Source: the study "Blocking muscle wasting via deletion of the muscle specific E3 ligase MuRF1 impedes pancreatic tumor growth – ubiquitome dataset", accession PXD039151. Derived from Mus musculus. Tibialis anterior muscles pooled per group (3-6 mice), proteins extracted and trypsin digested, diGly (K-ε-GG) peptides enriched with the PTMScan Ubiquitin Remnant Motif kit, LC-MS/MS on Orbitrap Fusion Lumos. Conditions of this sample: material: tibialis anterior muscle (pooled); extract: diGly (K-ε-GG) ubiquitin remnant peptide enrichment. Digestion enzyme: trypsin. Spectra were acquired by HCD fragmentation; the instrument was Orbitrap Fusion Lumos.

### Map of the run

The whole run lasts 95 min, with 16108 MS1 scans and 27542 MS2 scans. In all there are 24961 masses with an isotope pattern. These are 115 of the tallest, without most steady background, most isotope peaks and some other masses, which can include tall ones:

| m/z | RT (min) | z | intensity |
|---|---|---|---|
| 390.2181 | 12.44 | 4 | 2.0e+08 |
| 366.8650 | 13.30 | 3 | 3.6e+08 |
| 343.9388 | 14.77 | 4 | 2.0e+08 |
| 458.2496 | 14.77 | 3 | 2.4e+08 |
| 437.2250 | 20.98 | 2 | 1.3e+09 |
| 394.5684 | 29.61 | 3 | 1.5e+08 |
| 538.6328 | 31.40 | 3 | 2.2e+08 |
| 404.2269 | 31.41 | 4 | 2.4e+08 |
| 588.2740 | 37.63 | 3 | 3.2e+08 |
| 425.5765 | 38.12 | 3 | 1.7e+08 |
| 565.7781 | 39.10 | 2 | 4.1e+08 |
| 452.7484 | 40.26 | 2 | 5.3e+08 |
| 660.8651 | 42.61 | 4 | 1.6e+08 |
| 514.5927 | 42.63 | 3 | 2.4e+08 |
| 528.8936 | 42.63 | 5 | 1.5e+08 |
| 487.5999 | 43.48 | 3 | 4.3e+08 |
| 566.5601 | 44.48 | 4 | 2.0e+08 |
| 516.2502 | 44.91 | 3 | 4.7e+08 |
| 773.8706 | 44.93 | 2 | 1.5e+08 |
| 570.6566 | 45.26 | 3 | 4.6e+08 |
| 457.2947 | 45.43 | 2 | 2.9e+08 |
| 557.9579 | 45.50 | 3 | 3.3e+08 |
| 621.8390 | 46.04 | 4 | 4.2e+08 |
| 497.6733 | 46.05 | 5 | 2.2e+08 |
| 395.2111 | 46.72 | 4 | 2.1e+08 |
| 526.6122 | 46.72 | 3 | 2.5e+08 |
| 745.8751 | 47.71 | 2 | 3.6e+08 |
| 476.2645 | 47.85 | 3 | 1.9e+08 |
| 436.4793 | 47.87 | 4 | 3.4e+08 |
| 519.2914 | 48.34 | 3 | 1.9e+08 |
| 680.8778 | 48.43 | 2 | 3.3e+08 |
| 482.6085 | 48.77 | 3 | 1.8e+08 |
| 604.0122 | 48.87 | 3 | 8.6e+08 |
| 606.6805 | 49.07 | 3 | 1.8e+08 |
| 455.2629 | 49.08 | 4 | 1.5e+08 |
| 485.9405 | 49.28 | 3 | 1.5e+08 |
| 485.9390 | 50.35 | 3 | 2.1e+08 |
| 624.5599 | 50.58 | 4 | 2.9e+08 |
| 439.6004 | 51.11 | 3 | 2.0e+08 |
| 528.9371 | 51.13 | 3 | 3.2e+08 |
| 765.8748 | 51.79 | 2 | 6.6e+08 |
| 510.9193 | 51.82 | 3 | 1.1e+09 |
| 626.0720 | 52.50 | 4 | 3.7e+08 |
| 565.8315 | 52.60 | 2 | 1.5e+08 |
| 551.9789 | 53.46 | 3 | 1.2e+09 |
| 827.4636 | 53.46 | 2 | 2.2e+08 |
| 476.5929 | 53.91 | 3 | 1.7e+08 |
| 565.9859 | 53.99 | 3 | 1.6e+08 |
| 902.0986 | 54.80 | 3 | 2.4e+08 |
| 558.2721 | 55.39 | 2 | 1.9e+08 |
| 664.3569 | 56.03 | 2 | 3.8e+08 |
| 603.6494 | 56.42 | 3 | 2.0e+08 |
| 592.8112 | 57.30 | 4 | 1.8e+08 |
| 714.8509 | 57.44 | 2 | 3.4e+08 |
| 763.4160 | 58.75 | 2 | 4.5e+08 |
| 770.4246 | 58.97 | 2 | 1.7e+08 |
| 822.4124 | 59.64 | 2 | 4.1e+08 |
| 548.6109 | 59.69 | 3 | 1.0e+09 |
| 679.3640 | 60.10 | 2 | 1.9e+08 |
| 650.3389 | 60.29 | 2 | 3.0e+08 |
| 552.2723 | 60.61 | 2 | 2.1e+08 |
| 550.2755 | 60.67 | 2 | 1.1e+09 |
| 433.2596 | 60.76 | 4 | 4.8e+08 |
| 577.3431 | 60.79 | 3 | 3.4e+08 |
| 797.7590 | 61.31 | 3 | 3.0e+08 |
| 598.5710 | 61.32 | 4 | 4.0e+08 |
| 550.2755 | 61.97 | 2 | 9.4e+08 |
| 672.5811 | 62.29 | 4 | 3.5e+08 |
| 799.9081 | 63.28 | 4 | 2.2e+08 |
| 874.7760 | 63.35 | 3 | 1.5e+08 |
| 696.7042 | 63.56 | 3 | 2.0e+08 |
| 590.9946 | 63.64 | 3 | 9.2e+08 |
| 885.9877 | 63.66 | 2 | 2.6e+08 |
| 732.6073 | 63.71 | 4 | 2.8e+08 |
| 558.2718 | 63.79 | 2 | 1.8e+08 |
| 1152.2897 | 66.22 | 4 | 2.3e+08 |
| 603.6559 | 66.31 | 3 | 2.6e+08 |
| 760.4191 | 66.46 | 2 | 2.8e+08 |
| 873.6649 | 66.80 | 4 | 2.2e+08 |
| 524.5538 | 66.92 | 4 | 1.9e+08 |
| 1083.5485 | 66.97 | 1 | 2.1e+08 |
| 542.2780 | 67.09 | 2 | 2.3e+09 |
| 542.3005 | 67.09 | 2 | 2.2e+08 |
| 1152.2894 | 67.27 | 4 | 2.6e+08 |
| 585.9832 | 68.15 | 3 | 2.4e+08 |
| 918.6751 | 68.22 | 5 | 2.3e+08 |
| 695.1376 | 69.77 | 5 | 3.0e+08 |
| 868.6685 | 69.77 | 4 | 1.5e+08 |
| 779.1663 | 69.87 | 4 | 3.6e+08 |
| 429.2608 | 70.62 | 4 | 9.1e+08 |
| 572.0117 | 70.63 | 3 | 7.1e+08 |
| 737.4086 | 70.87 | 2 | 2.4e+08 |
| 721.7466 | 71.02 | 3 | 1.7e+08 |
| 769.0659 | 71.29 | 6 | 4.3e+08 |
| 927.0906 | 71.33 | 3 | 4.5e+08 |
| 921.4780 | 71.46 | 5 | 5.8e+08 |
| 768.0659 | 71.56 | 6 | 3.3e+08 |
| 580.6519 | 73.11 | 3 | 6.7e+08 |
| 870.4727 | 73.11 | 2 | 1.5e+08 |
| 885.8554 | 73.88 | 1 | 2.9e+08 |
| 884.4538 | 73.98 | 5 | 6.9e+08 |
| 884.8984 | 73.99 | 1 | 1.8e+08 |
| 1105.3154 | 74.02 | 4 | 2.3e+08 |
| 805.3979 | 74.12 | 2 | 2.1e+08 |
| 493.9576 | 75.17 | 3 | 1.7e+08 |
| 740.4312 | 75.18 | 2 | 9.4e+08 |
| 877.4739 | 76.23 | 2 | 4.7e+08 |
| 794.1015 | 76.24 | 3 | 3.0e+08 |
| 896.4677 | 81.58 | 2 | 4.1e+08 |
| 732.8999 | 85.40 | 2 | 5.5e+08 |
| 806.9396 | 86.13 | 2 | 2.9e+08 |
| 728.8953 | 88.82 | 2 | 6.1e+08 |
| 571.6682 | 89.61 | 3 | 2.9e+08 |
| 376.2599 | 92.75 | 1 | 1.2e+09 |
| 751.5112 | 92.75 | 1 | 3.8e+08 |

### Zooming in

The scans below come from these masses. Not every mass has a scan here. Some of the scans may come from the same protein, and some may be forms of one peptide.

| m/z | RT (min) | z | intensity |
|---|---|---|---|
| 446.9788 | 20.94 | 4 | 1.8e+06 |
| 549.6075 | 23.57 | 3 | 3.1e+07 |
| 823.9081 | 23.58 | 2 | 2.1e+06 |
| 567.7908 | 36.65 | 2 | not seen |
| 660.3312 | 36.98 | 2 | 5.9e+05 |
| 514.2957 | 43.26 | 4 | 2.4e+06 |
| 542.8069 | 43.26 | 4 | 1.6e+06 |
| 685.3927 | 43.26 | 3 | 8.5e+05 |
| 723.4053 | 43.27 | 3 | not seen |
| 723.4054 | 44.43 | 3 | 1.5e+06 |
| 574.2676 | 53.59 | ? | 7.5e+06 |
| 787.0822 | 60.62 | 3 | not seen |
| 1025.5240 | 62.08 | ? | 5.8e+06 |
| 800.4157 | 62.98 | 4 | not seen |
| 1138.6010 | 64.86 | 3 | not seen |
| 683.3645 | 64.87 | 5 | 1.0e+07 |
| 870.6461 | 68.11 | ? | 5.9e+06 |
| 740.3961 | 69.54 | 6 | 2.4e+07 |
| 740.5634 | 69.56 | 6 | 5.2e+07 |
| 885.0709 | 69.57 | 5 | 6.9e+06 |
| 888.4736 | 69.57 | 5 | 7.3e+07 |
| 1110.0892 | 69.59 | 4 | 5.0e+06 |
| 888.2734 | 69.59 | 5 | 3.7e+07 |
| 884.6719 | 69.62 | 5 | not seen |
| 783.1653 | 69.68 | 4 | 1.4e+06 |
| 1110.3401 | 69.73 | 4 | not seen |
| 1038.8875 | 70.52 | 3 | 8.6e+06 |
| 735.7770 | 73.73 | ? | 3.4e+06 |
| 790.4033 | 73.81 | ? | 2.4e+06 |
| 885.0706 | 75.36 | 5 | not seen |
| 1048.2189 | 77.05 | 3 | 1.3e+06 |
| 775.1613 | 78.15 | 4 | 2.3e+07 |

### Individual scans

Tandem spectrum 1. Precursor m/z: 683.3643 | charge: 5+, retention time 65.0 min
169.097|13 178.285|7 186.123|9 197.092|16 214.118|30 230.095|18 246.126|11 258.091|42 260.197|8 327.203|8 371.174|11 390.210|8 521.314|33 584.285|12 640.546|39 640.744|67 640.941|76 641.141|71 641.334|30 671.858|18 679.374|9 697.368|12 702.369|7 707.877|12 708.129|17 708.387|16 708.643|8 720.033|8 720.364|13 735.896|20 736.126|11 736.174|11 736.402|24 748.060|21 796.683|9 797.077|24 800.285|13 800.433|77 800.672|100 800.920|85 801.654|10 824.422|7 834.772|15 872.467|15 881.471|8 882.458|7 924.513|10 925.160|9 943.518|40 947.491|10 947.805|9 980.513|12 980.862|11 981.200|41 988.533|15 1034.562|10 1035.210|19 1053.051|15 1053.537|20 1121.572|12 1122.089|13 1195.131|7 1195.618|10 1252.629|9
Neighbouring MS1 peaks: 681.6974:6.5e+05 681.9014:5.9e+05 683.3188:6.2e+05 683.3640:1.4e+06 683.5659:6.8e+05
Peak annotations: 260.197 y2 +IK, 521.314 y9++, 671.858 y12++ +ADD, 735.896 y13++ +K, 881.471 y15++ +YQ, 988.533 y17++ +TL, 1053.051 y18++ +E, 702.369 y18+++, 1121.572 y19++ +H, 748.060 y19+++, 1195.131 y20++ +F, 797.077 y20+++, 834.772 y21+++ +L, 872.467 y22+++ +I, 924.513 y24+++ +GV, 943.518 y25+++ +G, 981.200 y26+++ +I, 1034.562 y27+++ +C[Carbamidomethyl], 214.118 b2 +VN, 584.285 b5 +PC[Carbamidomethyl]I, 197.092 b2-NH3, 186.123 a2, 327.203 int. IGGV, 371.174 int. PC[Carbamidomethyl]I, 736.402 y13++ 13C
Best hit: VNPC[Carbamidomethyl]IGGVILFHETLYQKADDGRPFPQVIK with an M+1 precursor
Estimated confidence: fairly confident, 90%

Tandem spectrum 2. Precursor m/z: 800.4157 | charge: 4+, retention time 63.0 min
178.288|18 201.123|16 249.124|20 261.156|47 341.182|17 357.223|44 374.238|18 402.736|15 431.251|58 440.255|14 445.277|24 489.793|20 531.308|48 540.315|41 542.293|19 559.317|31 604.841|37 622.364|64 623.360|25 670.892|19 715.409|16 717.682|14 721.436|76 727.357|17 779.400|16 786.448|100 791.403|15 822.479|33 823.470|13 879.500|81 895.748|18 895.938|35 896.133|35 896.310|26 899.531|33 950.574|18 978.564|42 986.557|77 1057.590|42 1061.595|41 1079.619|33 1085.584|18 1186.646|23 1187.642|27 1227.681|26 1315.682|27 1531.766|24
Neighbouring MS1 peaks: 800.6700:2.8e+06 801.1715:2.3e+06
Peak annotations: 261.156 y2 +NK, 374.238 y3 +I, 445.277 y4 +A, 559.317 y5 +N, 786.448 y7 +NL, 899.531 y8 +I, 986.557 y9 +S, 1057.590 y10 +A, 1186.646 y11 +E, 1315.682 y12 +E, 1531.766 y14 +SE, 357.223 b3 +RTV, 622.364 b6 +PPA, 721.436 b7 +V, 542.293 y5-NH3, 201.123 int. TV, 249.124 int. TF, 1187.642 y11 13C
Best hit: RTVPPAVPGVTFLSGGQ[Deamidated]SEEEASINLNAINK with an M+2 precursor
Estimated confidence: tentative, 55%
Not ruled out: RTVPPAVPGVTFLSGGQSEEEASINLNAINK with an M+3 precursor - doubtful, 35%

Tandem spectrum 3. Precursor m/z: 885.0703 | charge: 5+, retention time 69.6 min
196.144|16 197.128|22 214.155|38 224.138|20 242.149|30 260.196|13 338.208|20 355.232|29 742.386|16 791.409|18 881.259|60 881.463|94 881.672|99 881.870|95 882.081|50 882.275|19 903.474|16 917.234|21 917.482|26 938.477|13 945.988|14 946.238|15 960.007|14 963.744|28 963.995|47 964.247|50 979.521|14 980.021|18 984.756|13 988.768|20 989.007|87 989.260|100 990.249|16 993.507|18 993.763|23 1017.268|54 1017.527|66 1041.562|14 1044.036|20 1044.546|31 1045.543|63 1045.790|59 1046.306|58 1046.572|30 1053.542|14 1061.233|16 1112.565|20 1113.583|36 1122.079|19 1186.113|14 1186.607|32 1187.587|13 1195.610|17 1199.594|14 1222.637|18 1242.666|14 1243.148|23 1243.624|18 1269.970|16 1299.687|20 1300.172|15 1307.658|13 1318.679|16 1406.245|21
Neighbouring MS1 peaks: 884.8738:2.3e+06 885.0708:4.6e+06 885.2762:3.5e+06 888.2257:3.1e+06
Peak annotations: 260.196 y2 +IK, 989.007 y17++, 1053.542 y18++ +E, 1122.079 y19++ +H, 1195.610 y20++ +F, 1318.679 y35+++, 242.149 b2 +QL, 355.232 b3 +L, 1222.637 b11, 903.474 b17++, 960.007 b18++ +I, 791.409 y14-H2O++, 980.021 y17-H2O++, 1044.546 y18-H2O++, 1113.583 y19-NH3++, 1186.607 y20-H2O++, 1243.148 y21-H2O++, 1243.624 y21-NH3++, 1299.687 y22-H2O++, 1300.172 y22-NH3++, 1406.245 y25-H2O++, 224.138 b2-H2O, 338.208 b3-NH3, 214.155 a2, 881.463 p-H2O^5, 881.672 p-NH3^5, 881.870 p-NH3^5 13C
Best hit: QLLLTADDRVN[Ammonia-loss]PC[Carbamidomethyl]IGGVILFHETLYEKADDGRPFPQVIK
Estimated confidence: doubtful, 35%

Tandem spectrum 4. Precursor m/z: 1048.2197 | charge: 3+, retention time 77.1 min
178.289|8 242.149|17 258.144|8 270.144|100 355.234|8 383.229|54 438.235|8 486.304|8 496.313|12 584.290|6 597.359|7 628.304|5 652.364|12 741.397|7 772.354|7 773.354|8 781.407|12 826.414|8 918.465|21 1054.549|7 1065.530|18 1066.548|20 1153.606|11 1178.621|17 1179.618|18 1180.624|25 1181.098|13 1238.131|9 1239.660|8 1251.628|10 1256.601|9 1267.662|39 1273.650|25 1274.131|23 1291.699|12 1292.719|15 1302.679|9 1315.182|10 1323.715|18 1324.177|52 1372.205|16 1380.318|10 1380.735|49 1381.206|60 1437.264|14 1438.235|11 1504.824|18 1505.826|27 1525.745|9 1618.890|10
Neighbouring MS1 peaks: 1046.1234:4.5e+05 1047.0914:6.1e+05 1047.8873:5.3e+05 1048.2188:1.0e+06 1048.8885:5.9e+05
Peak annotations: 1179.618 y9, 1505.826 y13, 1618.890 y14 +I, 1180.624 y20++, 1238.131 y21++ +D, 1273.650 y22++ +A, 1324.177 y23++ +T, 1437.264 y25++ +LL, 270.144 b2 +[Formyl]-QL, 383.229 b3 +L, 496.313 b4 +L, 597.359 b5 +T, 1054.549 b9, 1153.606 b10 +V, 1267.662 b11 +N, 258.144 y2-H2O, 1315.182 y23-H2O++, 1372.205 y24-NH3++, 242.149 a2, 355.234 a3, 584.290 int. PC[Carbamidomethyl]IGGV
Best hit: [Formyl]-QLLLTADDRVNPC[Carbamidomethyl]IGGVILFHETLYEK
Estimated confidence: tentative, 40%

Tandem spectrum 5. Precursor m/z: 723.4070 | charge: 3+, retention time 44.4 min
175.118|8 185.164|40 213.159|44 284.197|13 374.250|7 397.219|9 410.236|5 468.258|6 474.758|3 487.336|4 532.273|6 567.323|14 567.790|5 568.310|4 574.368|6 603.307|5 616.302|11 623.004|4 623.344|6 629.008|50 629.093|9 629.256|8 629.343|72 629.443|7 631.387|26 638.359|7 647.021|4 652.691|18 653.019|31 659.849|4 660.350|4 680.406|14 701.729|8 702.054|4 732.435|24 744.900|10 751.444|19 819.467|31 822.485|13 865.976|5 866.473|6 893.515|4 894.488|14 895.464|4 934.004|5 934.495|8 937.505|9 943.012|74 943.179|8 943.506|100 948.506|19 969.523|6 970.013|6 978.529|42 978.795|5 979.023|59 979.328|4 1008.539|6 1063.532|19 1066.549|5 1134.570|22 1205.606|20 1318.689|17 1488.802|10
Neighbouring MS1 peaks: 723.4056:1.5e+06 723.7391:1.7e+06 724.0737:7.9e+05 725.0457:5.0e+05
Peak annotations: 175.118 y1 +R, 374.250 y3 +AK, 487.336 y4 +I, 574.368 y5 +S, 631.387 y6 +G, 732.435 y7 +T, 819.467 y8 +S, 410.236 y8++, 948.506 y9 +E, 474.758 y9++, 1063.532 y10 +D, 532.273 y10++, 1134.570 y11 +A, 567.790 y11++, 1205.606 y12 +A, 603.307 y12++, 1318.689 y13 +L, 659.849 y13++, 1488.802 y15 +GI, 744.900 y15++, 865.976 y16++ +K[GG], 894.488 y17++ +G, 943.012 y18++ +P, 629.008 y18+++, 978.529 y19++ +A, 652.691 y19+++, 213.159 b2 +IV, 284.197 b3 +A, 680.406 b6 +PGK[GG], 934.004 y18-H2O++, 934.495 y18-NH3++, 969.523 y19-H2O++, 970.013 y19-NH3++, 185.164 a2, 397.219 int. PGK[GG], 468.258 int. APGK[GG], 567.323 int. PGK[GG]GI, 629.343 y18+++ 13C, 653.019 y19+++ 13C, 660.350 y13++ 13C, 866.473 y16++ 13C, 943.506 y18++ 13C, 979.023 y19++ 13C
Best hit: IVAPGK[GG]GILAADESTGSIAKR
Estimated confidence: confident, 99%

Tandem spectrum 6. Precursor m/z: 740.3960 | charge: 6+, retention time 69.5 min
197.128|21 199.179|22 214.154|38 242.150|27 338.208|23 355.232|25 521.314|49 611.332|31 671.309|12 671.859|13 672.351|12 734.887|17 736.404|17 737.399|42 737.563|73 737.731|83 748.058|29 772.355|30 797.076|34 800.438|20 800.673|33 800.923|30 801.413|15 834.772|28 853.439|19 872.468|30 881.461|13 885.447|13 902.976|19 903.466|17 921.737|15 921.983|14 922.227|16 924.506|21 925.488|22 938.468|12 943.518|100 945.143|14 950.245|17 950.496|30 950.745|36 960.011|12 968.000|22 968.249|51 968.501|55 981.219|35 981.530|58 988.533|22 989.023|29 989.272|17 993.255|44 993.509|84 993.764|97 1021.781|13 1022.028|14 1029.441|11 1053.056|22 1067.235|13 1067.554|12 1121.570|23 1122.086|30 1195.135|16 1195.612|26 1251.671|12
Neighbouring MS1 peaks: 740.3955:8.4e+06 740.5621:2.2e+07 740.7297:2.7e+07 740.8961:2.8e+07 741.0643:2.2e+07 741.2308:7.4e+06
Peak annotations: 521.314 y9++, 671.859 y12++ +ADD, 881.461 y15++ +YQK, 988.533 y17++ +TL, 1053.056 y18++ +E, 1121.570 y19++ +H, 748.058 y19+++, 1195.135 y20++ +F, 797.076 y20+++, 1251.671 y21++ +L, 834.772 y21+++, 872.468 y22+++ +I, 924.506 y24+++ +GV, 943.518 y25+++ +G, 981.219 y26+++ +I, 242.150 b2 +QL, 355.232 b3 +L, 968.501 b18++, 338.208 b3-NH3, 853.439 b8-NH3, 611.332 b11-H2O++, 902.976 b17-H2O++, 903.466 b17-NH3++, 960.011 b18-NH3++, 214.154 a2, 737.399 p-H2O^6, 737.563 p-NH3^6, 737.731 p-NH3^6 13C
Best hit: QLLLTADDRVNPC[Carbamidomethyl]IGGVILFHETLYQKADDGRPFPQVIK
Estimated confidence: fairly confident, 90%

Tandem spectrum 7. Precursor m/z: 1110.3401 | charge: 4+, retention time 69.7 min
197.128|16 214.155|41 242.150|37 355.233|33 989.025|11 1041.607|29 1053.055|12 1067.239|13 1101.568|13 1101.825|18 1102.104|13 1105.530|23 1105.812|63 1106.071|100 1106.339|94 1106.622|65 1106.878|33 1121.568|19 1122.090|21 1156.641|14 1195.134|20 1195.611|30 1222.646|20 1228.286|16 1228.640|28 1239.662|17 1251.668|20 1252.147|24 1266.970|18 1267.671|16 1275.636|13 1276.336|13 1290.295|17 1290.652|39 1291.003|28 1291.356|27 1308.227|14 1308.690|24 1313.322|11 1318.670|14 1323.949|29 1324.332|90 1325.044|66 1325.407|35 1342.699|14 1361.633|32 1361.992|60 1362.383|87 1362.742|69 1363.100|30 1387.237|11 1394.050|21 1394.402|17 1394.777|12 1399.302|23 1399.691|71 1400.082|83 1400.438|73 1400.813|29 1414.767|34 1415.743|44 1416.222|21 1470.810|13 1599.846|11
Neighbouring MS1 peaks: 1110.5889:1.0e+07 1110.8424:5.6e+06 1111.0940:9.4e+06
Peak annotations: 1041.607 y9, 1156.641 y10 +D, 1342.699 y12 +AD, 1470.810 y13 +K, 1599.846 y14 +E, 989.025 y17++ +TLY, 1122.090 y19++ +HE, 1195.611 y20++ +F, 1252.147 y21++ +L, 1308.690 y22++ +I, 1067.239 y28+++, 1228.640 y32+++, 1266.970 y33+++ +D, 1290.652 y34+++ +A, 1324.332 y35+++ +T, 242.150 b2 +QL, 355.233 b3 +L, 1239.662 b11, 1222.646 b11-NH3, 214.155 a2, 1105.812 p-H2O++++, 1106.071 p-NH3++++
Best hit: QLLLTADDRVNPC[Carbamidomethyl]IGGVILFHETLYEKADDGRPFPQVIK
Estimated confidence: fairly confident, 90%

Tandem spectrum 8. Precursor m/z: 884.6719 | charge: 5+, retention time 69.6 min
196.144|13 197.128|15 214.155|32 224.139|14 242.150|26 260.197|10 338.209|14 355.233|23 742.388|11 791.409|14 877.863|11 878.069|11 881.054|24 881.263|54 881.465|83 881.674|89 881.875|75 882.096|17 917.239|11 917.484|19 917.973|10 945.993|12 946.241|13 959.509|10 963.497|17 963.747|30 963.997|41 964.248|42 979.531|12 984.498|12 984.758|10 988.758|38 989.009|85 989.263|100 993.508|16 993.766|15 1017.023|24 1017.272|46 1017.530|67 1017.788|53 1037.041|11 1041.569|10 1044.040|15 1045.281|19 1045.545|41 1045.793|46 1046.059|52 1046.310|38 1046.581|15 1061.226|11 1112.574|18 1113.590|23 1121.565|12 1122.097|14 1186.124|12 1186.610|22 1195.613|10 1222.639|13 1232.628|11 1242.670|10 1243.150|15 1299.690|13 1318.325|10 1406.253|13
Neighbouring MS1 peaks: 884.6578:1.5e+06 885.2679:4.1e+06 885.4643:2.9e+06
Peak annotations: none made
Best hit: none found

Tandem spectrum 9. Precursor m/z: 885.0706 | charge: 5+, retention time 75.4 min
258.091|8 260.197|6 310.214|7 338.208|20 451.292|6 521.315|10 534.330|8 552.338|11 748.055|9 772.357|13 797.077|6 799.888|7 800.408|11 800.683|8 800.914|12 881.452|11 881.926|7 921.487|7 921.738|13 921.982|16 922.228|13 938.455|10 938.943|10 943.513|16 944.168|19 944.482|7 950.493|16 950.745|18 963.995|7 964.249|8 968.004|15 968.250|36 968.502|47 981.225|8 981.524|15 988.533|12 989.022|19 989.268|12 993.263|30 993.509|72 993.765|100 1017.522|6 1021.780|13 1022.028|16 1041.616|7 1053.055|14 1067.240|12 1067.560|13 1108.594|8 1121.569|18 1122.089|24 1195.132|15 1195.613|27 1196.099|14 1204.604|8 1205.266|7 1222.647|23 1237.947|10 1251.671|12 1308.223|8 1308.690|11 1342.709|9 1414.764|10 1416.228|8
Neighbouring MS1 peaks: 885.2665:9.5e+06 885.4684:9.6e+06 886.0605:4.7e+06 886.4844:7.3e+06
Compared with scan 7, this peptide measures about 17.01 Da lighter. Recurring here: scan 7's y9, y12, y17++, y19++, y20++, y22++ and y28+++. Shifted by that mass: that scan's b11 to 1222.647.
Peak annotations: 260.197 y2 +IK, 1041.616 y9, 521.315 y9++, 1342.709 y12 +ADD, 989.022 y17++, 1122.089 y19++ +HE, 1195.613 y20++ +F, 1308.690 y22++ +IL, 981.524 y26+++, 1067.240 y28+++ +PC[Carbamidomethyl], 338.208 b3 +[Gln->pyro-Glu]-QLL, 451.292 b4 +L, 552.338 b5 +T, 1108.594 b10, 1222.647 b11 +N, 534.330 b5-H2O, 310.214 a3, 881.452 p-H2O^5
Best hit: [Gln->pyro-Glu]-QLLLTADDRVNPC[Carbamidomethyl]IGGVILFHETLYEKADDGRPFPQVIK
Estimated confidence: fairly confident, 90%

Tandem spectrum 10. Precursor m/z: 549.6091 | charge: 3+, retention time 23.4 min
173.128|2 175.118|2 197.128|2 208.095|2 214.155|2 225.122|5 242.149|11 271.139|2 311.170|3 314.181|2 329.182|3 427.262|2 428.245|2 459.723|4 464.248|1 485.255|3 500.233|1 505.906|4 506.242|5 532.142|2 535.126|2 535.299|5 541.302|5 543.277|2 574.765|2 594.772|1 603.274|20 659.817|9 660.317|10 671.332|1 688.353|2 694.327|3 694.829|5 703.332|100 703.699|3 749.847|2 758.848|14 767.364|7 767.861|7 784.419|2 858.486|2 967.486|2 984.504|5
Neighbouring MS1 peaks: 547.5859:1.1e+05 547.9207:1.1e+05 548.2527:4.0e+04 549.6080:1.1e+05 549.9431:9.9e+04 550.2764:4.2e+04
Peak annotations: 175.118 y1 +R, 459.723 y7++, 574.765 y9++ +TE, 603.274 y10++ +G, 659.817 y11++ +I, 703.332 y12++ +S, 767.364 y13++ +Q, 242.149 b2 +LQ, 329.182 b3 +S, 594.772 y10-NH3++, 694.327 y12-H2O++, 694.829 y12-NH3++, 758.848 y13-NH3++, 225.122 b2-NH3, 311.170 b3-H2O, 214.155 a2, 660.317 y11++ 13C, 767.861 y13++ 13C
Best hit: LQSIGTENTEENRR
Estimated confidence: confident, 99%

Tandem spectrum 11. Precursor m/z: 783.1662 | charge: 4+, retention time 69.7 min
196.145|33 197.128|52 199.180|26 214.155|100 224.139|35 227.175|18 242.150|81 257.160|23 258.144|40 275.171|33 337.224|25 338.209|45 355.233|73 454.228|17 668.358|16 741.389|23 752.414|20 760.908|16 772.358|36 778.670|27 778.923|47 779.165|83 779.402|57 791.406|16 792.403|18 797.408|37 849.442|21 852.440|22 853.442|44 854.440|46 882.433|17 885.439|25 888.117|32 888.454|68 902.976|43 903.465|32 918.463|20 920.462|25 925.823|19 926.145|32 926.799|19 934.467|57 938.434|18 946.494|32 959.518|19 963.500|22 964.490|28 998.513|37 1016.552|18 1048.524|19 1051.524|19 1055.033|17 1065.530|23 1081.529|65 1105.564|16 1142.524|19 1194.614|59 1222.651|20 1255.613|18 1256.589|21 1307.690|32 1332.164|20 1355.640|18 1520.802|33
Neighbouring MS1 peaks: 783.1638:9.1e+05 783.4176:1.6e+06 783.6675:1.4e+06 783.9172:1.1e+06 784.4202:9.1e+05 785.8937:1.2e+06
Peak annotations: none made
Best hit: no peptide assigned

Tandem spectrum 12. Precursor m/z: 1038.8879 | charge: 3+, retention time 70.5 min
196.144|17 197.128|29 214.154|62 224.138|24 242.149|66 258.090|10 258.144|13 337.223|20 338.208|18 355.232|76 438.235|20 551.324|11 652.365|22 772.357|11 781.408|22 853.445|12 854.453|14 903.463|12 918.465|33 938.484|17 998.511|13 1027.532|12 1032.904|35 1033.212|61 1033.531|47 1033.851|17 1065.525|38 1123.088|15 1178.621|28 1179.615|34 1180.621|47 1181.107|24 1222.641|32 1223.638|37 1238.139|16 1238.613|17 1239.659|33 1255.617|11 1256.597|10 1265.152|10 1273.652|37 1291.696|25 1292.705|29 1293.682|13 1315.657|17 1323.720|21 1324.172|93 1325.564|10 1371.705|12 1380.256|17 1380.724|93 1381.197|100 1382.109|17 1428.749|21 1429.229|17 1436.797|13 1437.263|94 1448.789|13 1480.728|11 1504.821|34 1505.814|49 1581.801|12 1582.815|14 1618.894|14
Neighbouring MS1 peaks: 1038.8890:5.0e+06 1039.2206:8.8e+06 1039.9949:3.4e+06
Against scan 7, the neutral mass is about 1323.69 Da lighter. Shared peaks include that scan's b2, b3 and b11.
Peak annotations: 1179.615 y9, 1292.705 y10 +I, 1448.789 y12 +GV, 1505.814 y13 +G, 1618.894 y14 +I, 938.484 y16++ +PC[Carbamidomethyl], 1123.088 y19++ +RVN, 1180.621 y20++ +D, 1238.139 y21++ +D, 1273.652 y22++ +A, 1324.172 y23++ +T, 1380.724 y24++ +L, 1437.263 y25++ +L, 242.149 b2 +QL, 355.232 b3 +L, 1239.659 b11, 258.144 y2-H2O, 1265.152 y22-NH3++, 1315.657 y23-NH3++, 1371.705 y24-H2O++, 1428.749 y25-NH3++, 224.138 b2-H2O, 337.223 b3-H2O, 338.208 b3-NH3, 853.445 b8-NH3, 1222.641 b11-NH3, 903.463 b17-NH3++, 214.154 a2, 1032.904 p-H2O+++, 1033.212 p-NH3+++, 1223.638 b11-NH3 13C
Best hit: QLLLTADDRVNPC[Carbamidomethyl]IGGVILFHETLYEK
Estimated confidence: fairly confident, 90%

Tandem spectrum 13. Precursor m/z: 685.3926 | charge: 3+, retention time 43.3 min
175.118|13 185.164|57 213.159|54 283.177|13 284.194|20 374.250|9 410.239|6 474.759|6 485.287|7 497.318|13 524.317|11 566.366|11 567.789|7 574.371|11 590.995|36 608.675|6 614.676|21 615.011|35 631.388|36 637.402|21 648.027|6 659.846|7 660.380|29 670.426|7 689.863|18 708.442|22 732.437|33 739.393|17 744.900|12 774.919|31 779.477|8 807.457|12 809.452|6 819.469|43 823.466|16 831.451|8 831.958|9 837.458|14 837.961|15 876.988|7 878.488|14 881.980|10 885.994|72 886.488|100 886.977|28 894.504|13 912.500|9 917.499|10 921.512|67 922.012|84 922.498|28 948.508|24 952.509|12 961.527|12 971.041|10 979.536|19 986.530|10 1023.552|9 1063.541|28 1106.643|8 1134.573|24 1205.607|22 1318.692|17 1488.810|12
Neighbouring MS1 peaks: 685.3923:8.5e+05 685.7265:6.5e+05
Against scan 5, this peptide measures about 114.04 Da lighter. Shared peaks include that scan's y10, y11, y11++, y12, y13, y13++, y15 and y15++. Shifted by that mass, divided by the ion's charge: that scan's b6 to 566.366, y17++ to 837.458, y18++ to 885.994, y18+++ to 590.995, y19++ to 921.512.
Peak annotations: 175.118 y1 +R, 374.250 y3 +AK, 574.371 y5 +SI, 631.388 y6 +G, 732.437 y7 +T, 819.469 y8 +S, 410.239 y8++, 948.508 y9 +E, 474.759 y9++, 1063.541 y10 +D, 1134.573 y11 +A, 567.789 y11++, 1205.607 y12 +A, 1318.692 y13 +L, 659.846 y13++, 1488.810 y15 +GI, 744.900 y15++, 837.458 y17++ +GK, 885.994 y18++ +P, 590.995 y18+++, 921.512 y19++ +A, 614.676 y19+++, 971.041 y20++ +V, 213.159 b2 +IV, 284.194 b3 +A, 566.366 b6 +PGK, 1106.643 b12, 876.988 y18-H2O++, 912.500 y19-H2O++, 831.958 b18-H2O++, 185.164 a2, 283.177 int. PGK, 615.011 y19+++ 13C, 837.961 y17++ 13C, 886.488 y18++ 13C, 922.012 y19++ 13C
Best hit: IVAPGKGILAADESTGSIAKR
Estimated confidence: confident, 99%

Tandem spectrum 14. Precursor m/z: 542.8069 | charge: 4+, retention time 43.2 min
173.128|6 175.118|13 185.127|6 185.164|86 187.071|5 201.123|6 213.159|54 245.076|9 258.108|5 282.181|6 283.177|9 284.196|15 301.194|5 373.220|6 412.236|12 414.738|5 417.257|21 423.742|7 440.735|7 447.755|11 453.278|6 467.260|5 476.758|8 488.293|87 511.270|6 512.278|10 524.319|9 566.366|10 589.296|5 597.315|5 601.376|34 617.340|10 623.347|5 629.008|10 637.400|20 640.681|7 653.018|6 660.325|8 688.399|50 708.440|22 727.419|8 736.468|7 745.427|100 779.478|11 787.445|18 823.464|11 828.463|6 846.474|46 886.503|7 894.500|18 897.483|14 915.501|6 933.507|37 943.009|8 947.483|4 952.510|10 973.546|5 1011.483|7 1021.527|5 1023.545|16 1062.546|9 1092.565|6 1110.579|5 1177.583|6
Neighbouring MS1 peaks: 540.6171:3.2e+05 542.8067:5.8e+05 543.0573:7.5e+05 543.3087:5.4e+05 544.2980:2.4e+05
Same neutral mass as scan 5, at another charge. A modification may sit on another residue here, which would move the fragments between the two sites. Shared peaks include scan 5's b2, b3, y1, y18++ and y18+++.
Peak annotations: 175.118 y1 +R, 417.257 y2 +K[GG], 488.293 y3 +A, 601.376 y4 +I, 301.194 y4++, 688.399 y5 +S, 745.427 y6 +G, 373.220 y6++, 846.474 y7 +T, 423.742 y7++, 933.507 y8 +S, 467.260 y8++, 1062.546 y9 +E, 1177.583 y10 +D, 589.296 y10++, 660.325 y12++ +AA, 943.009 y18++, 629.008 y18+++, 213.159 b2 +IV, 284.196 b3 +A, 566.366 b6 +PGK, 736.468 b8 +GI, 727.419 y6-H2O, 828.463 y7-H2O, 414.738 y7-H2O++, 915.501 y8-H2O, 185.164 a2, 173.128 int. SI-CO, 185.127 int. LA, 187.071 int. AD, 201.123 int. SI, 245.076 int. DE, 258.108 int. AAD, 283.177 int. PGK, 453.278 int. PGKGI
Best hit: IVAPGKGILAADESTGSIAK[GG]R
Estimated confidence: confident, 99%

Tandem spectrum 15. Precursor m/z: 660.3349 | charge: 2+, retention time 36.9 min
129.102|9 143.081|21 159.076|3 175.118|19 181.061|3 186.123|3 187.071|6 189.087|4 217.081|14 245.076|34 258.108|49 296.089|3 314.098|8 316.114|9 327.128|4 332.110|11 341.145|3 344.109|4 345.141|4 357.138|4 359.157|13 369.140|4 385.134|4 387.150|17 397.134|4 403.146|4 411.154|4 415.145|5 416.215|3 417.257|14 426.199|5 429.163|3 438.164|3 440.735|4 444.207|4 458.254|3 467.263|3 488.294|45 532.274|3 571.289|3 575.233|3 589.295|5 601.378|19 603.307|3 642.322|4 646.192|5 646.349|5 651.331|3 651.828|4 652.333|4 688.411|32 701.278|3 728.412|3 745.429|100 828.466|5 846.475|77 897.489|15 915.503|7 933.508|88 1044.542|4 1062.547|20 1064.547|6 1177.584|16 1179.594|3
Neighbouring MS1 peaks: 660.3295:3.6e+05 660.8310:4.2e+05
Relative to scan 14, the neutral mass is about 848.54 Da lighter. Shared peaks include scan 14's y5, y6, y7, y8, y8++, y9, y10 and y10++.
Peak annotations: 175.118 y1 +R, 417.257 y2 +K[GG], 488.294 y3 +A, 601.378 y4 +I, 688.411 y5 +S, 745.429 y6 +G, 846.475 y7 +T, 933.508 y8 +S, 467.263 y8++, 1062.547 y9 +E, 1177.584 y10 +D, 589.295 y10++, 143.081 b2 +AA, 258.108 b3 +D, 387.150 b4 +E, 575.233 b6 +ST, 728.412 y6-NH3, 828.466 y7-H2O, 915.503 y8-H2O, 458.254 y8-H2O++, 1044.542 y9-H2O, 369.140 b4-H2O, 701.278 b8-H2O, 359.157 a4, 651.331 p-H2O++, 159.076 int. TG, 187.071 int. AD, 189.087 int. ST, 217.081 int. ES, 245.076 int. DE, 314.098 int. DES-H2O, 316.114 int. ADE, 332.110 int. DES, 403.146 int. ADES, 651.828 p-H2O++ 13C, 652.333 p-H2O++ 13C2
Best hit: AADESTGSIAK[GG]R
Estimated confidence: fairly confident, 90%

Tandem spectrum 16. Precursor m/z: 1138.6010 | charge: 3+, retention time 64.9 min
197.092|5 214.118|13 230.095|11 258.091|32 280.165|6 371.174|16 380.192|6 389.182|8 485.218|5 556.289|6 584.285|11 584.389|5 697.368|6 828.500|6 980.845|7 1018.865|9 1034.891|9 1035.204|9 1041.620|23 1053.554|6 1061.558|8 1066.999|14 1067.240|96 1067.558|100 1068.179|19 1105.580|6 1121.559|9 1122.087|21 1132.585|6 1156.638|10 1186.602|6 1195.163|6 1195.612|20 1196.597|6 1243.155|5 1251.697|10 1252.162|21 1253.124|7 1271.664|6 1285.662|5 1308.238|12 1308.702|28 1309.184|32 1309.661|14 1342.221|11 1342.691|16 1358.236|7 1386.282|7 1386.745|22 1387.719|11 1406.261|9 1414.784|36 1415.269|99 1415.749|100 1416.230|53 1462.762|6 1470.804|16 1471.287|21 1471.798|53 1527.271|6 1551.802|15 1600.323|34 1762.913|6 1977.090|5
Peak annotations: 828.500 y7, 1041.620 y9 +GR, 1156.638 y10 +D, 1271.664 y11 +D, 1342.691 y12 +A, 1470.804 y13 +K, 1762.913 y15 +YE, 1053.554 y18++ +ETL, 1122.087 y19++ +H, 1195.612 y20++ +F, 1252.162 y21++ +L, 1308.702 y22++ +I, 1358.236 y23++ +V, 1386.745 y24++ +G, 1415.269 y25++ +G, 1471.798 y26++ +I, 1551.802 y27++ +C[Carbamidomethyl], 1600.323 y28++ +P, 214.118 b2 +VN, 584.285 b5 +PC[Carbamidomethyl]I, 1186.602 b21++, 1243.155 y21-H2O++, 1406.261 y25-H2O++, 1462.762 y26-H2O++, 197.092 b2-NH3, 556.289 a5, 1132.585 p-NH3+++, 371.174 int. PC[Carbamidomethyl]I, 485.218 int. NPC[Carbamidomethyl]I
Best hit: VNPC[Carbamidomethyl]IGGVILFHETLYEKADDGRPFPQVIK with an M+1 precursor
Estimated confidence: confident, 99%

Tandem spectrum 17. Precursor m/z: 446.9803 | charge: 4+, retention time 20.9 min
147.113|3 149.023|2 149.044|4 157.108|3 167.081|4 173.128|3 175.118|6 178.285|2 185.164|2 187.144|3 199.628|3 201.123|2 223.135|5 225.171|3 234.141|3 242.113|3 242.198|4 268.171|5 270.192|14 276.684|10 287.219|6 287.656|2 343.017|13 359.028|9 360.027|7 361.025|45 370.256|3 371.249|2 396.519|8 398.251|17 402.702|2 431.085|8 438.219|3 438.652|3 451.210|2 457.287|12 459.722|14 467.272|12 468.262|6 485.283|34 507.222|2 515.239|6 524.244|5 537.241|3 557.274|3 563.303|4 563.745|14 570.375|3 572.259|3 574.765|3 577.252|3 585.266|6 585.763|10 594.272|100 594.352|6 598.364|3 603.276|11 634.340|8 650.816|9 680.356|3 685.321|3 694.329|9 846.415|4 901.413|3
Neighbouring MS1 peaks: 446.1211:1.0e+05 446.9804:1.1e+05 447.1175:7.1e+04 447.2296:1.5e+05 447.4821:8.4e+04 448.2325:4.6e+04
Peak annotations: none made
Best hit: no confident match

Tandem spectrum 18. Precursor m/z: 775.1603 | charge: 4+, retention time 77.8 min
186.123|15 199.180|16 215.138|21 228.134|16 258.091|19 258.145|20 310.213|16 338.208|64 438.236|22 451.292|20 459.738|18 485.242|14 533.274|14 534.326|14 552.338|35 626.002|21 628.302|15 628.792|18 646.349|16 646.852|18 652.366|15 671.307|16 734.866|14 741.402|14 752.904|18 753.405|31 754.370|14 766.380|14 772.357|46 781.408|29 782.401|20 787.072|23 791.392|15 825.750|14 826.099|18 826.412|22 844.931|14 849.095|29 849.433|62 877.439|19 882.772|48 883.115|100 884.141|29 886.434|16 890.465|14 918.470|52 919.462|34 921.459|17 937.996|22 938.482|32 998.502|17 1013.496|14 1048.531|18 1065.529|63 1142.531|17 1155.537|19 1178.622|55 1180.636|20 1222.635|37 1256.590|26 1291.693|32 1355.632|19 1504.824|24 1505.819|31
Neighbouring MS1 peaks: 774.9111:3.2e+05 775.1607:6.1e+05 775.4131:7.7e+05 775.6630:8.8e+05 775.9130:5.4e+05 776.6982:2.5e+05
Compared with scan 12, the neutral mass is about 17.03 Da lighter. Recurring here: scan 12's y13 and y16++. Moved by the same mass: scan 12's b3 to 338.208, b11 to 1222.635.
Peak annotations: 782.401 y6, 919.462 y7 +H, 646.852 y10++ +ILF, 1505.819 y13 +GGV, 753.405 y13++, 938.482 y16++ +PC[Carbamidomethyl]I, 626.002 y16+++, 825.750 y21+++, 883.115 y23+++ +TA, 338.208 b3 +[Gln->pyro-Glu]-QLL, 451.292 b4 +L, 552.338 b5 +T, 1222.635 b11, 849.433 b23+++, 258.145 y2-H2O, 534.326 b5-H2O, 844.931 b16-H2O++, 310.213 a3, 228.134 int. IGG
Best hit: [Gln->pyro-Glu]-QLLLTADDRVNPC[Carbamidomethyl]IGGVILFHETLYEK
Estimated confidence: fairly confident, 90%

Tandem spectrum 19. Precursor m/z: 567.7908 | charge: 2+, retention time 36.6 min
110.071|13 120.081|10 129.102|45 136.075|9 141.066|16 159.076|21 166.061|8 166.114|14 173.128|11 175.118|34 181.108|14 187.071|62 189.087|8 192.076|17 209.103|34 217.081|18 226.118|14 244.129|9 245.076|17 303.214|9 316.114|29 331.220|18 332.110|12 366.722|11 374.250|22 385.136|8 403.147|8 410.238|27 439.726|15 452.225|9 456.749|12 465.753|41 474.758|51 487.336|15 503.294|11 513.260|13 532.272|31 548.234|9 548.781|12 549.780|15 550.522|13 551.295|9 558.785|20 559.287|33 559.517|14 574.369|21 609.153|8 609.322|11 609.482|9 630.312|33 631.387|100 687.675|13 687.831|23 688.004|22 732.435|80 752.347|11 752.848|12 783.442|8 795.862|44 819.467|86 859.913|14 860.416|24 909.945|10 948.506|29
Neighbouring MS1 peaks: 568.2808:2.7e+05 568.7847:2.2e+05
Relative to scan 13, this peptide measures about 919.59 Da lighter. The peaks in common include that scan's y3, y5, y6, y7, y8, y8++, y9 and y9++.
Peak annotations: 175.118 y1 +R, 303.214 y2 +K, 374.250 y3 +A, 487.336 y4 +I, 574.369 y5 +S, 631.387 y6 +G, 732.435 y7 +T, 366.722 y7++, 819.467 y8 +S, 410.238 y8++, 948.506 y9 +E, 474.758 y9++, 532.272 y10++ +D, 187.071 b2 +AD, 316.114 b3 +E, 403.147 b4 +S, 465.753 y9-H2O++, 385.136 b4-H2O, 159.076 a2, 558.785 p-H2O++, 189.087 int. ST, 217.081 int. ES, 245.076 int. DE, 332.110 int. DES
Best hit: ADESTGSIAKR
Estimated confidence: confident, 99%

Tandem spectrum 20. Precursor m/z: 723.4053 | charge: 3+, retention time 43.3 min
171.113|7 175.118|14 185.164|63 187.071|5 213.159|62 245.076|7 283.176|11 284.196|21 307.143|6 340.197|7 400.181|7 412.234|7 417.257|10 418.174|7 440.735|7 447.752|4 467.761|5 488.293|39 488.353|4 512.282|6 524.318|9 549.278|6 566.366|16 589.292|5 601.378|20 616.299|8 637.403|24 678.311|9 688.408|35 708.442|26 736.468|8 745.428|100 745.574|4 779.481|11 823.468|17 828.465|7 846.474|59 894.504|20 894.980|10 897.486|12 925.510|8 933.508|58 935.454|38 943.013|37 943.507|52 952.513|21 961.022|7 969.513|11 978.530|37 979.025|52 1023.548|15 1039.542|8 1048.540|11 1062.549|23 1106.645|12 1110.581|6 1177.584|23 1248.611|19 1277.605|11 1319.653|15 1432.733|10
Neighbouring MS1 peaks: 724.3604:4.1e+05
The same neutral mass as scan 14, at another charge and at about the same time. The peaks in common include that scan's y5, y6, y7, y8, y9, y10, y10++ and y18++.
Peak annotations: 175.118 y1 +R, 417.257 y2 +K[GG], 488.293 y3 +A, 601.378 y4 +I, 688.408 y5 +S, 745.428 y6 +G, 846.474 y7 +T, 933.508 y8 +S, 1062.549 y9 +E, 1177.584 y10 +D, 589.292 y10++, 1248.611 y11 +A, 1319.653 y12 +A, 1432.733 y13 +L, 943.013 y18++, 978.530 y19++ +A, 213.159 b2 +IV, 284.196 b3 +A, 566.366 b6 +PGK, 736.468 b8 +GI, 1106.645 b12, 828.465 y7-H2O, 616.299 y11-NH3++, 969.513 y19-H2O++, 185.164 a2, 187.071 int. AD, 245.076 int. DE, 283.176 int. PGK, 340.197 int. PGKG, 943.507 y18++ 13C, 979.025 y19++ 13C
Best hit: IVAPGKGILAADESTGSIAK[GG]R
Estimated confidence: confident, 99%
Further peaks fit a co-eluting peptide: AVNDLGTVEIEC[Carbamidomethyl]K (2+), giving 171.113 b2, 307.143 y2, 400.181 b4, 678.311 y5, 935.454 y8, 1277.605 y11

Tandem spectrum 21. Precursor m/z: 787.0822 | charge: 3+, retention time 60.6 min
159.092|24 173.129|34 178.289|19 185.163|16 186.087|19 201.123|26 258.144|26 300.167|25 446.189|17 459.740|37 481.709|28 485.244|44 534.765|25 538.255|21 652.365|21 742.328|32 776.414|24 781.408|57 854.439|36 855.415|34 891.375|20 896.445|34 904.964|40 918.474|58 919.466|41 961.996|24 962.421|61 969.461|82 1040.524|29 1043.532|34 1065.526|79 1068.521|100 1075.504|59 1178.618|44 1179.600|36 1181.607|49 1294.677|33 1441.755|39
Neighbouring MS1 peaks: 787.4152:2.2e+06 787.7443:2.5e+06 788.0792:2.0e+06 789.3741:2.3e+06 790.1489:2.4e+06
Peak annotations: 652.365 y5, 781.408 y6 +E, 918.474 y7 +H, 459.740 y7++, 1065.526 y8 +F, 1178.618 y9 +L, 485.244 b4, 742.328 b6 +PC[Carbamidomethyl], 855.415 b7 +I, 969.461 b9 +GG, 1068.521 b10 +V, 534.765 b10++, 1181.607 b11 +I, 1294.677 b12 +L, 1441.755 b13 +F, 854.439 b15++ +HE, 904.964 b16++ +T, 258.144 y2-NH3, 896.445 b16-NH3++, 1040.524 a10
Best hit: DRVNPC[Carbamidomethyl]IGGVILFHETLYQK
Estimated confidence: confident, 99%

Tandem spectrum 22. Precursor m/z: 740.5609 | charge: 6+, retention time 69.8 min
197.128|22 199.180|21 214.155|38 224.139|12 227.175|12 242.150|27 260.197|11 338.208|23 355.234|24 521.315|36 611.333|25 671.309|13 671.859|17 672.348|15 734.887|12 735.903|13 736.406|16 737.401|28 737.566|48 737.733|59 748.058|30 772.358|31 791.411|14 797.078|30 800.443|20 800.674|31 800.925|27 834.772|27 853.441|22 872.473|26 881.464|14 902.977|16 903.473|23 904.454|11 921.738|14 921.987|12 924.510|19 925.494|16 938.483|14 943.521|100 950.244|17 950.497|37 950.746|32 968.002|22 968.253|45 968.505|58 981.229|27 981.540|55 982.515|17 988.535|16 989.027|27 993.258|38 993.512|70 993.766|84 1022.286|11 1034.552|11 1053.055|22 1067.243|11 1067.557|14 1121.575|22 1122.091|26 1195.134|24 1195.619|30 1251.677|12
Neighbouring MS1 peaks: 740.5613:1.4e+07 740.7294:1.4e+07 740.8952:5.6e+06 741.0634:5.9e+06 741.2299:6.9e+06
Same neutral mass as scan 7, in a different charge state and at about the same time. Recurring here: that scan's b2, b3, y17++, y19++, y20++ and y28+++.
Peak annotations: 260.197 y2 +IK, 521.315 y9++, 671.859 y12++ +ADD, 735.903 y13++ +K, 800.443 y14++ +E, 938.483 y16++ +LY, 989.027 y17++ +T, 1122.091 y19++ +HE, 1195.619 y20++ +F, 981.540 y26+++, 1067.243 y28+++ +PC[Carbamidomethyl], 242.150 b2 +QL, 355.234 b3 +L, 968.505 b18++, 791.411 y14-H2O++, 224.139 b2-H2O, 338.208 b3-NH3, 853.441 b8-NH3, 611.333 b11-H2O++, 902.977 b17-H2O++, 903.473 b17-NH3++, 214.155 a2, 737.566 p-H2O^6, 737.733 p-NH3^6, 736.406 y13++ 13C
Best hit: QLLLTADDRVNPC[Carbamidomethyl]IGGVILFHETLYEKADDGRPFPQVIK
Estimated confidence: leaning, 70%
Not ruled out: QLLLTADDRVNPC[Carbamidomethyl]IGGVILFHETLYQKADDGRPFPQVIK with an M+1 precursor - doubtful, 20%

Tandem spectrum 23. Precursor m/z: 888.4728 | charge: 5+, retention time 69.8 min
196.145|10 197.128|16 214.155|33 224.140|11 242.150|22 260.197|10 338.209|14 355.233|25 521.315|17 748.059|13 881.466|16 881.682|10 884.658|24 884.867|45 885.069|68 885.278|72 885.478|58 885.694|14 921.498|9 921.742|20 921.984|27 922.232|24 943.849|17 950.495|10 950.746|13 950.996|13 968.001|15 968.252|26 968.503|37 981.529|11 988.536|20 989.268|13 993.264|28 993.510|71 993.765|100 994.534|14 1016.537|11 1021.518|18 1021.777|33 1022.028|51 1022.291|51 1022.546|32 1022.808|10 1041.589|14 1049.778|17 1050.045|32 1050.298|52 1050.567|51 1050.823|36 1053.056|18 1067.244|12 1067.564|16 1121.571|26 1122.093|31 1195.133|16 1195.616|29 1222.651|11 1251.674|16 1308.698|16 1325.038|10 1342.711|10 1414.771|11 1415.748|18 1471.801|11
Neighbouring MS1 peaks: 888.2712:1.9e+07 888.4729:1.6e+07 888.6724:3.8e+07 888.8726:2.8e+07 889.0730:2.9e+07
Peak annotations: 260.197 y2 +IK, 521.315 y9++, 1342.711 y12 +ADD, 881.466 y15++ +YQK, 988.536 y17++ +TL, 1053.056 y18++ +E, 1121.571 y19++ +H, 748.059 y19+++, 1195.133 y20++ +F, 1251.674 y21++ +L, 1414.771 y25++, 242.150 b2 +QL, 355.233 b3 +L, 224.140 b2-H2O, 338.209 b3-NH3, 1222.651 b11-NH3, 1016.537 b19-NH3++, 214.155 a2, 884.867 p-NH3^5, 885.069 p-NH3^5 13C
Best hit: QLLLTADDRVNPC[Carbamidomethyl]IGGVILFHETLYQKADDGRPFPQVIK with an M+1 precursor
Estimated confidence: leaning, 75%
Not ruled out: QLLLTADDRVNPC[Carbamidomethyl]IGGVILFHETLYEKADDGRPFPQVIK - doubtful, 10%

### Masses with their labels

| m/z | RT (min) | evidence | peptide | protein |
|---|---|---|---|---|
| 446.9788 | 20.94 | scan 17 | not assigned | - |
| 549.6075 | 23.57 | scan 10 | LQSIGTENTEENRR | Aldoa |
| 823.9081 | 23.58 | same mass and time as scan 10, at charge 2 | LQSIGTENTEENRR | Aldoa |
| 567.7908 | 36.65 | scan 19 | ADESTGSIAKR | Aldoa |
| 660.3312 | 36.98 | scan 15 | AADESTGSIAK[GG]R | Aldoa |
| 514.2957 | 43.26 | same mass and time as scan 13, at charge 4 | IVAPGKGILAADESTGSIAKR | Aldoa |
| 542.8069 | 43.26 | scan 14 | IVAPGKGILAADESTGSIAK[GG]R | Aldoa |
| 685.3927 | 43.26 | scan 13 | IVAPGKGILAADESTGSIAKR | Aldoa |
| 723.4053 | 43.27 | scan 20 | IVAPGKGILAADESTGSIAK[GG]R | Aldoa |
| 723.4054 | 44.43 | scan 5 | IVAPGK[GG]GILAADESTGSIAKR | Aldoa |
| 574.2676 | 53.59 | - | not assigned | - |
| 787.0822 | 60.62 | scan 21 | DRVNPC[Carbamidomethyl]IGGVILFHETLYQK | Aldoa |
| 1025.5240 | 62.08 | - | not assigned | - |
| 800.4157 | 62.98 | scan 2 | RTVPPAVPGVTFLSGGQ[Deamidated]SEEEASINLNAINK with an M+2 precursor (uncertain) | a variant or close relative of Aldoa |
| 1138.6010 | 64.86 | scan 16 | VNPC[Carbamidomethyl]IGGVILFHETLYEKADDGRPFPQVIK with an M+1 precursor | Aldoa (or a close relative) |
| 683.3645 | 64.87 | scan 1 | VNPC[Carbamidomethyl]IGGVILFHETLYQKADDGRPFPQVIK with an M+1 precursor | Aldoa |
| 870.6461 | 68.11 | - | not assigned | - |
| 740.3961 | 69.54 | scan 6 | QLLLTADDRVNPC[Carbamidomethyl]IGGVILFHETLYQKADDGRPFPQVIK | Aldoa |
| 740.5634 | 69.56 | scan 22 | QLLLTADDRVNPC[Carbamidomethyl]IGGVILFHETLYEKADDGRPFPQVIK (uncertain) | Aldoa (or a close relative), if the peptide is right |
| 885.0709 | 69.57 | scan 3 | QLLLTADDRVN[Ammonia-loss]PC[Carbamidomethyl]IGGVILFHETLYEKADDGRPFPQVIK (only a guess) | Aldoa (or a close relative), if the peptide is right |
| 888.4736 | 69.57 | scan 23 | QLLLTADDRVNPC[Carbamidomethyl]IGGVILFHETLYQKADDGRPFPQVIK with an M+1 precursor (uncertain) | Aldoa, if the peptide is right |
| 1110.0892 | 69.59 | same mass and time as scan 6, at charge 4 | QLLLTADDRVNPC[Carbamidomethyl]IGGVILFHETLYQKADDGRPFPQVIK | Aldoa |
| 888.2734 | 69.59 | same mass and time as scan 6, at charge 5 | QLLLTADDRVNPC[Carbamidomethyl]IGGVILFHETLYQKADDGRPFPQVIK | Aldoa |
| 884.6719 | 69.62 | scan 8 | not assigned | - |
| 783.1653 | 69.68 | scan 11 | not assigned | - |
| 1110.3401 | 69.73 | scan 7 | QLLLTADDRVNPC[Carbamidomethyl]IGGVILFHETLYEKADDGRPFPQVIK | Aldoa (or a close relative) |
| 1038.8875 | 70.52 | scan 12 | QLLLTADDRVNPC[Carbamidomethyl]IGGVILFHETLYEK | Aldoa (or a close relative) |
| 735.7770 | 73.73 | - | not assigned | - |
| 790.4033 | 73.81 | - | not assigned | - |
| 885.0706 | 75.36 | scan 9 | [Gln->pyro-Glu]-QLLLTADDRVNPC[Carbamidomethyl]IGGVILFHETLYEKADDGRPFPQVIK | Aldoa (or a close relative) |
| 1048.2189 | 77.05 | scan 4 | [Formyl]-QLLLTADDRVNPC[Carbamidomethyl]IGGVILFHETLYEK (only a guess) | Aldoa (or a close relative), if the peptide is right |
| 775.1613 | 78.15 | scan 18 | [Gln->pyro-Glu]-QLLLTADDRVNPC[Carbamidomethyl]IGGVILFHETLYEK | Aldoa (or a close relative) |

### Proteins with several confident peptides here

- Scans 1, 2, 5, 6, 7, 9, 10, 12, 13, 14, 15, 16, 18, 19, 20 and 21: 11 peptides of Fructose-bisphosphate aldolase A (Aldoa, P05064) or of its close relatives. Scans 3, 4, 22 and 23 may belong here too.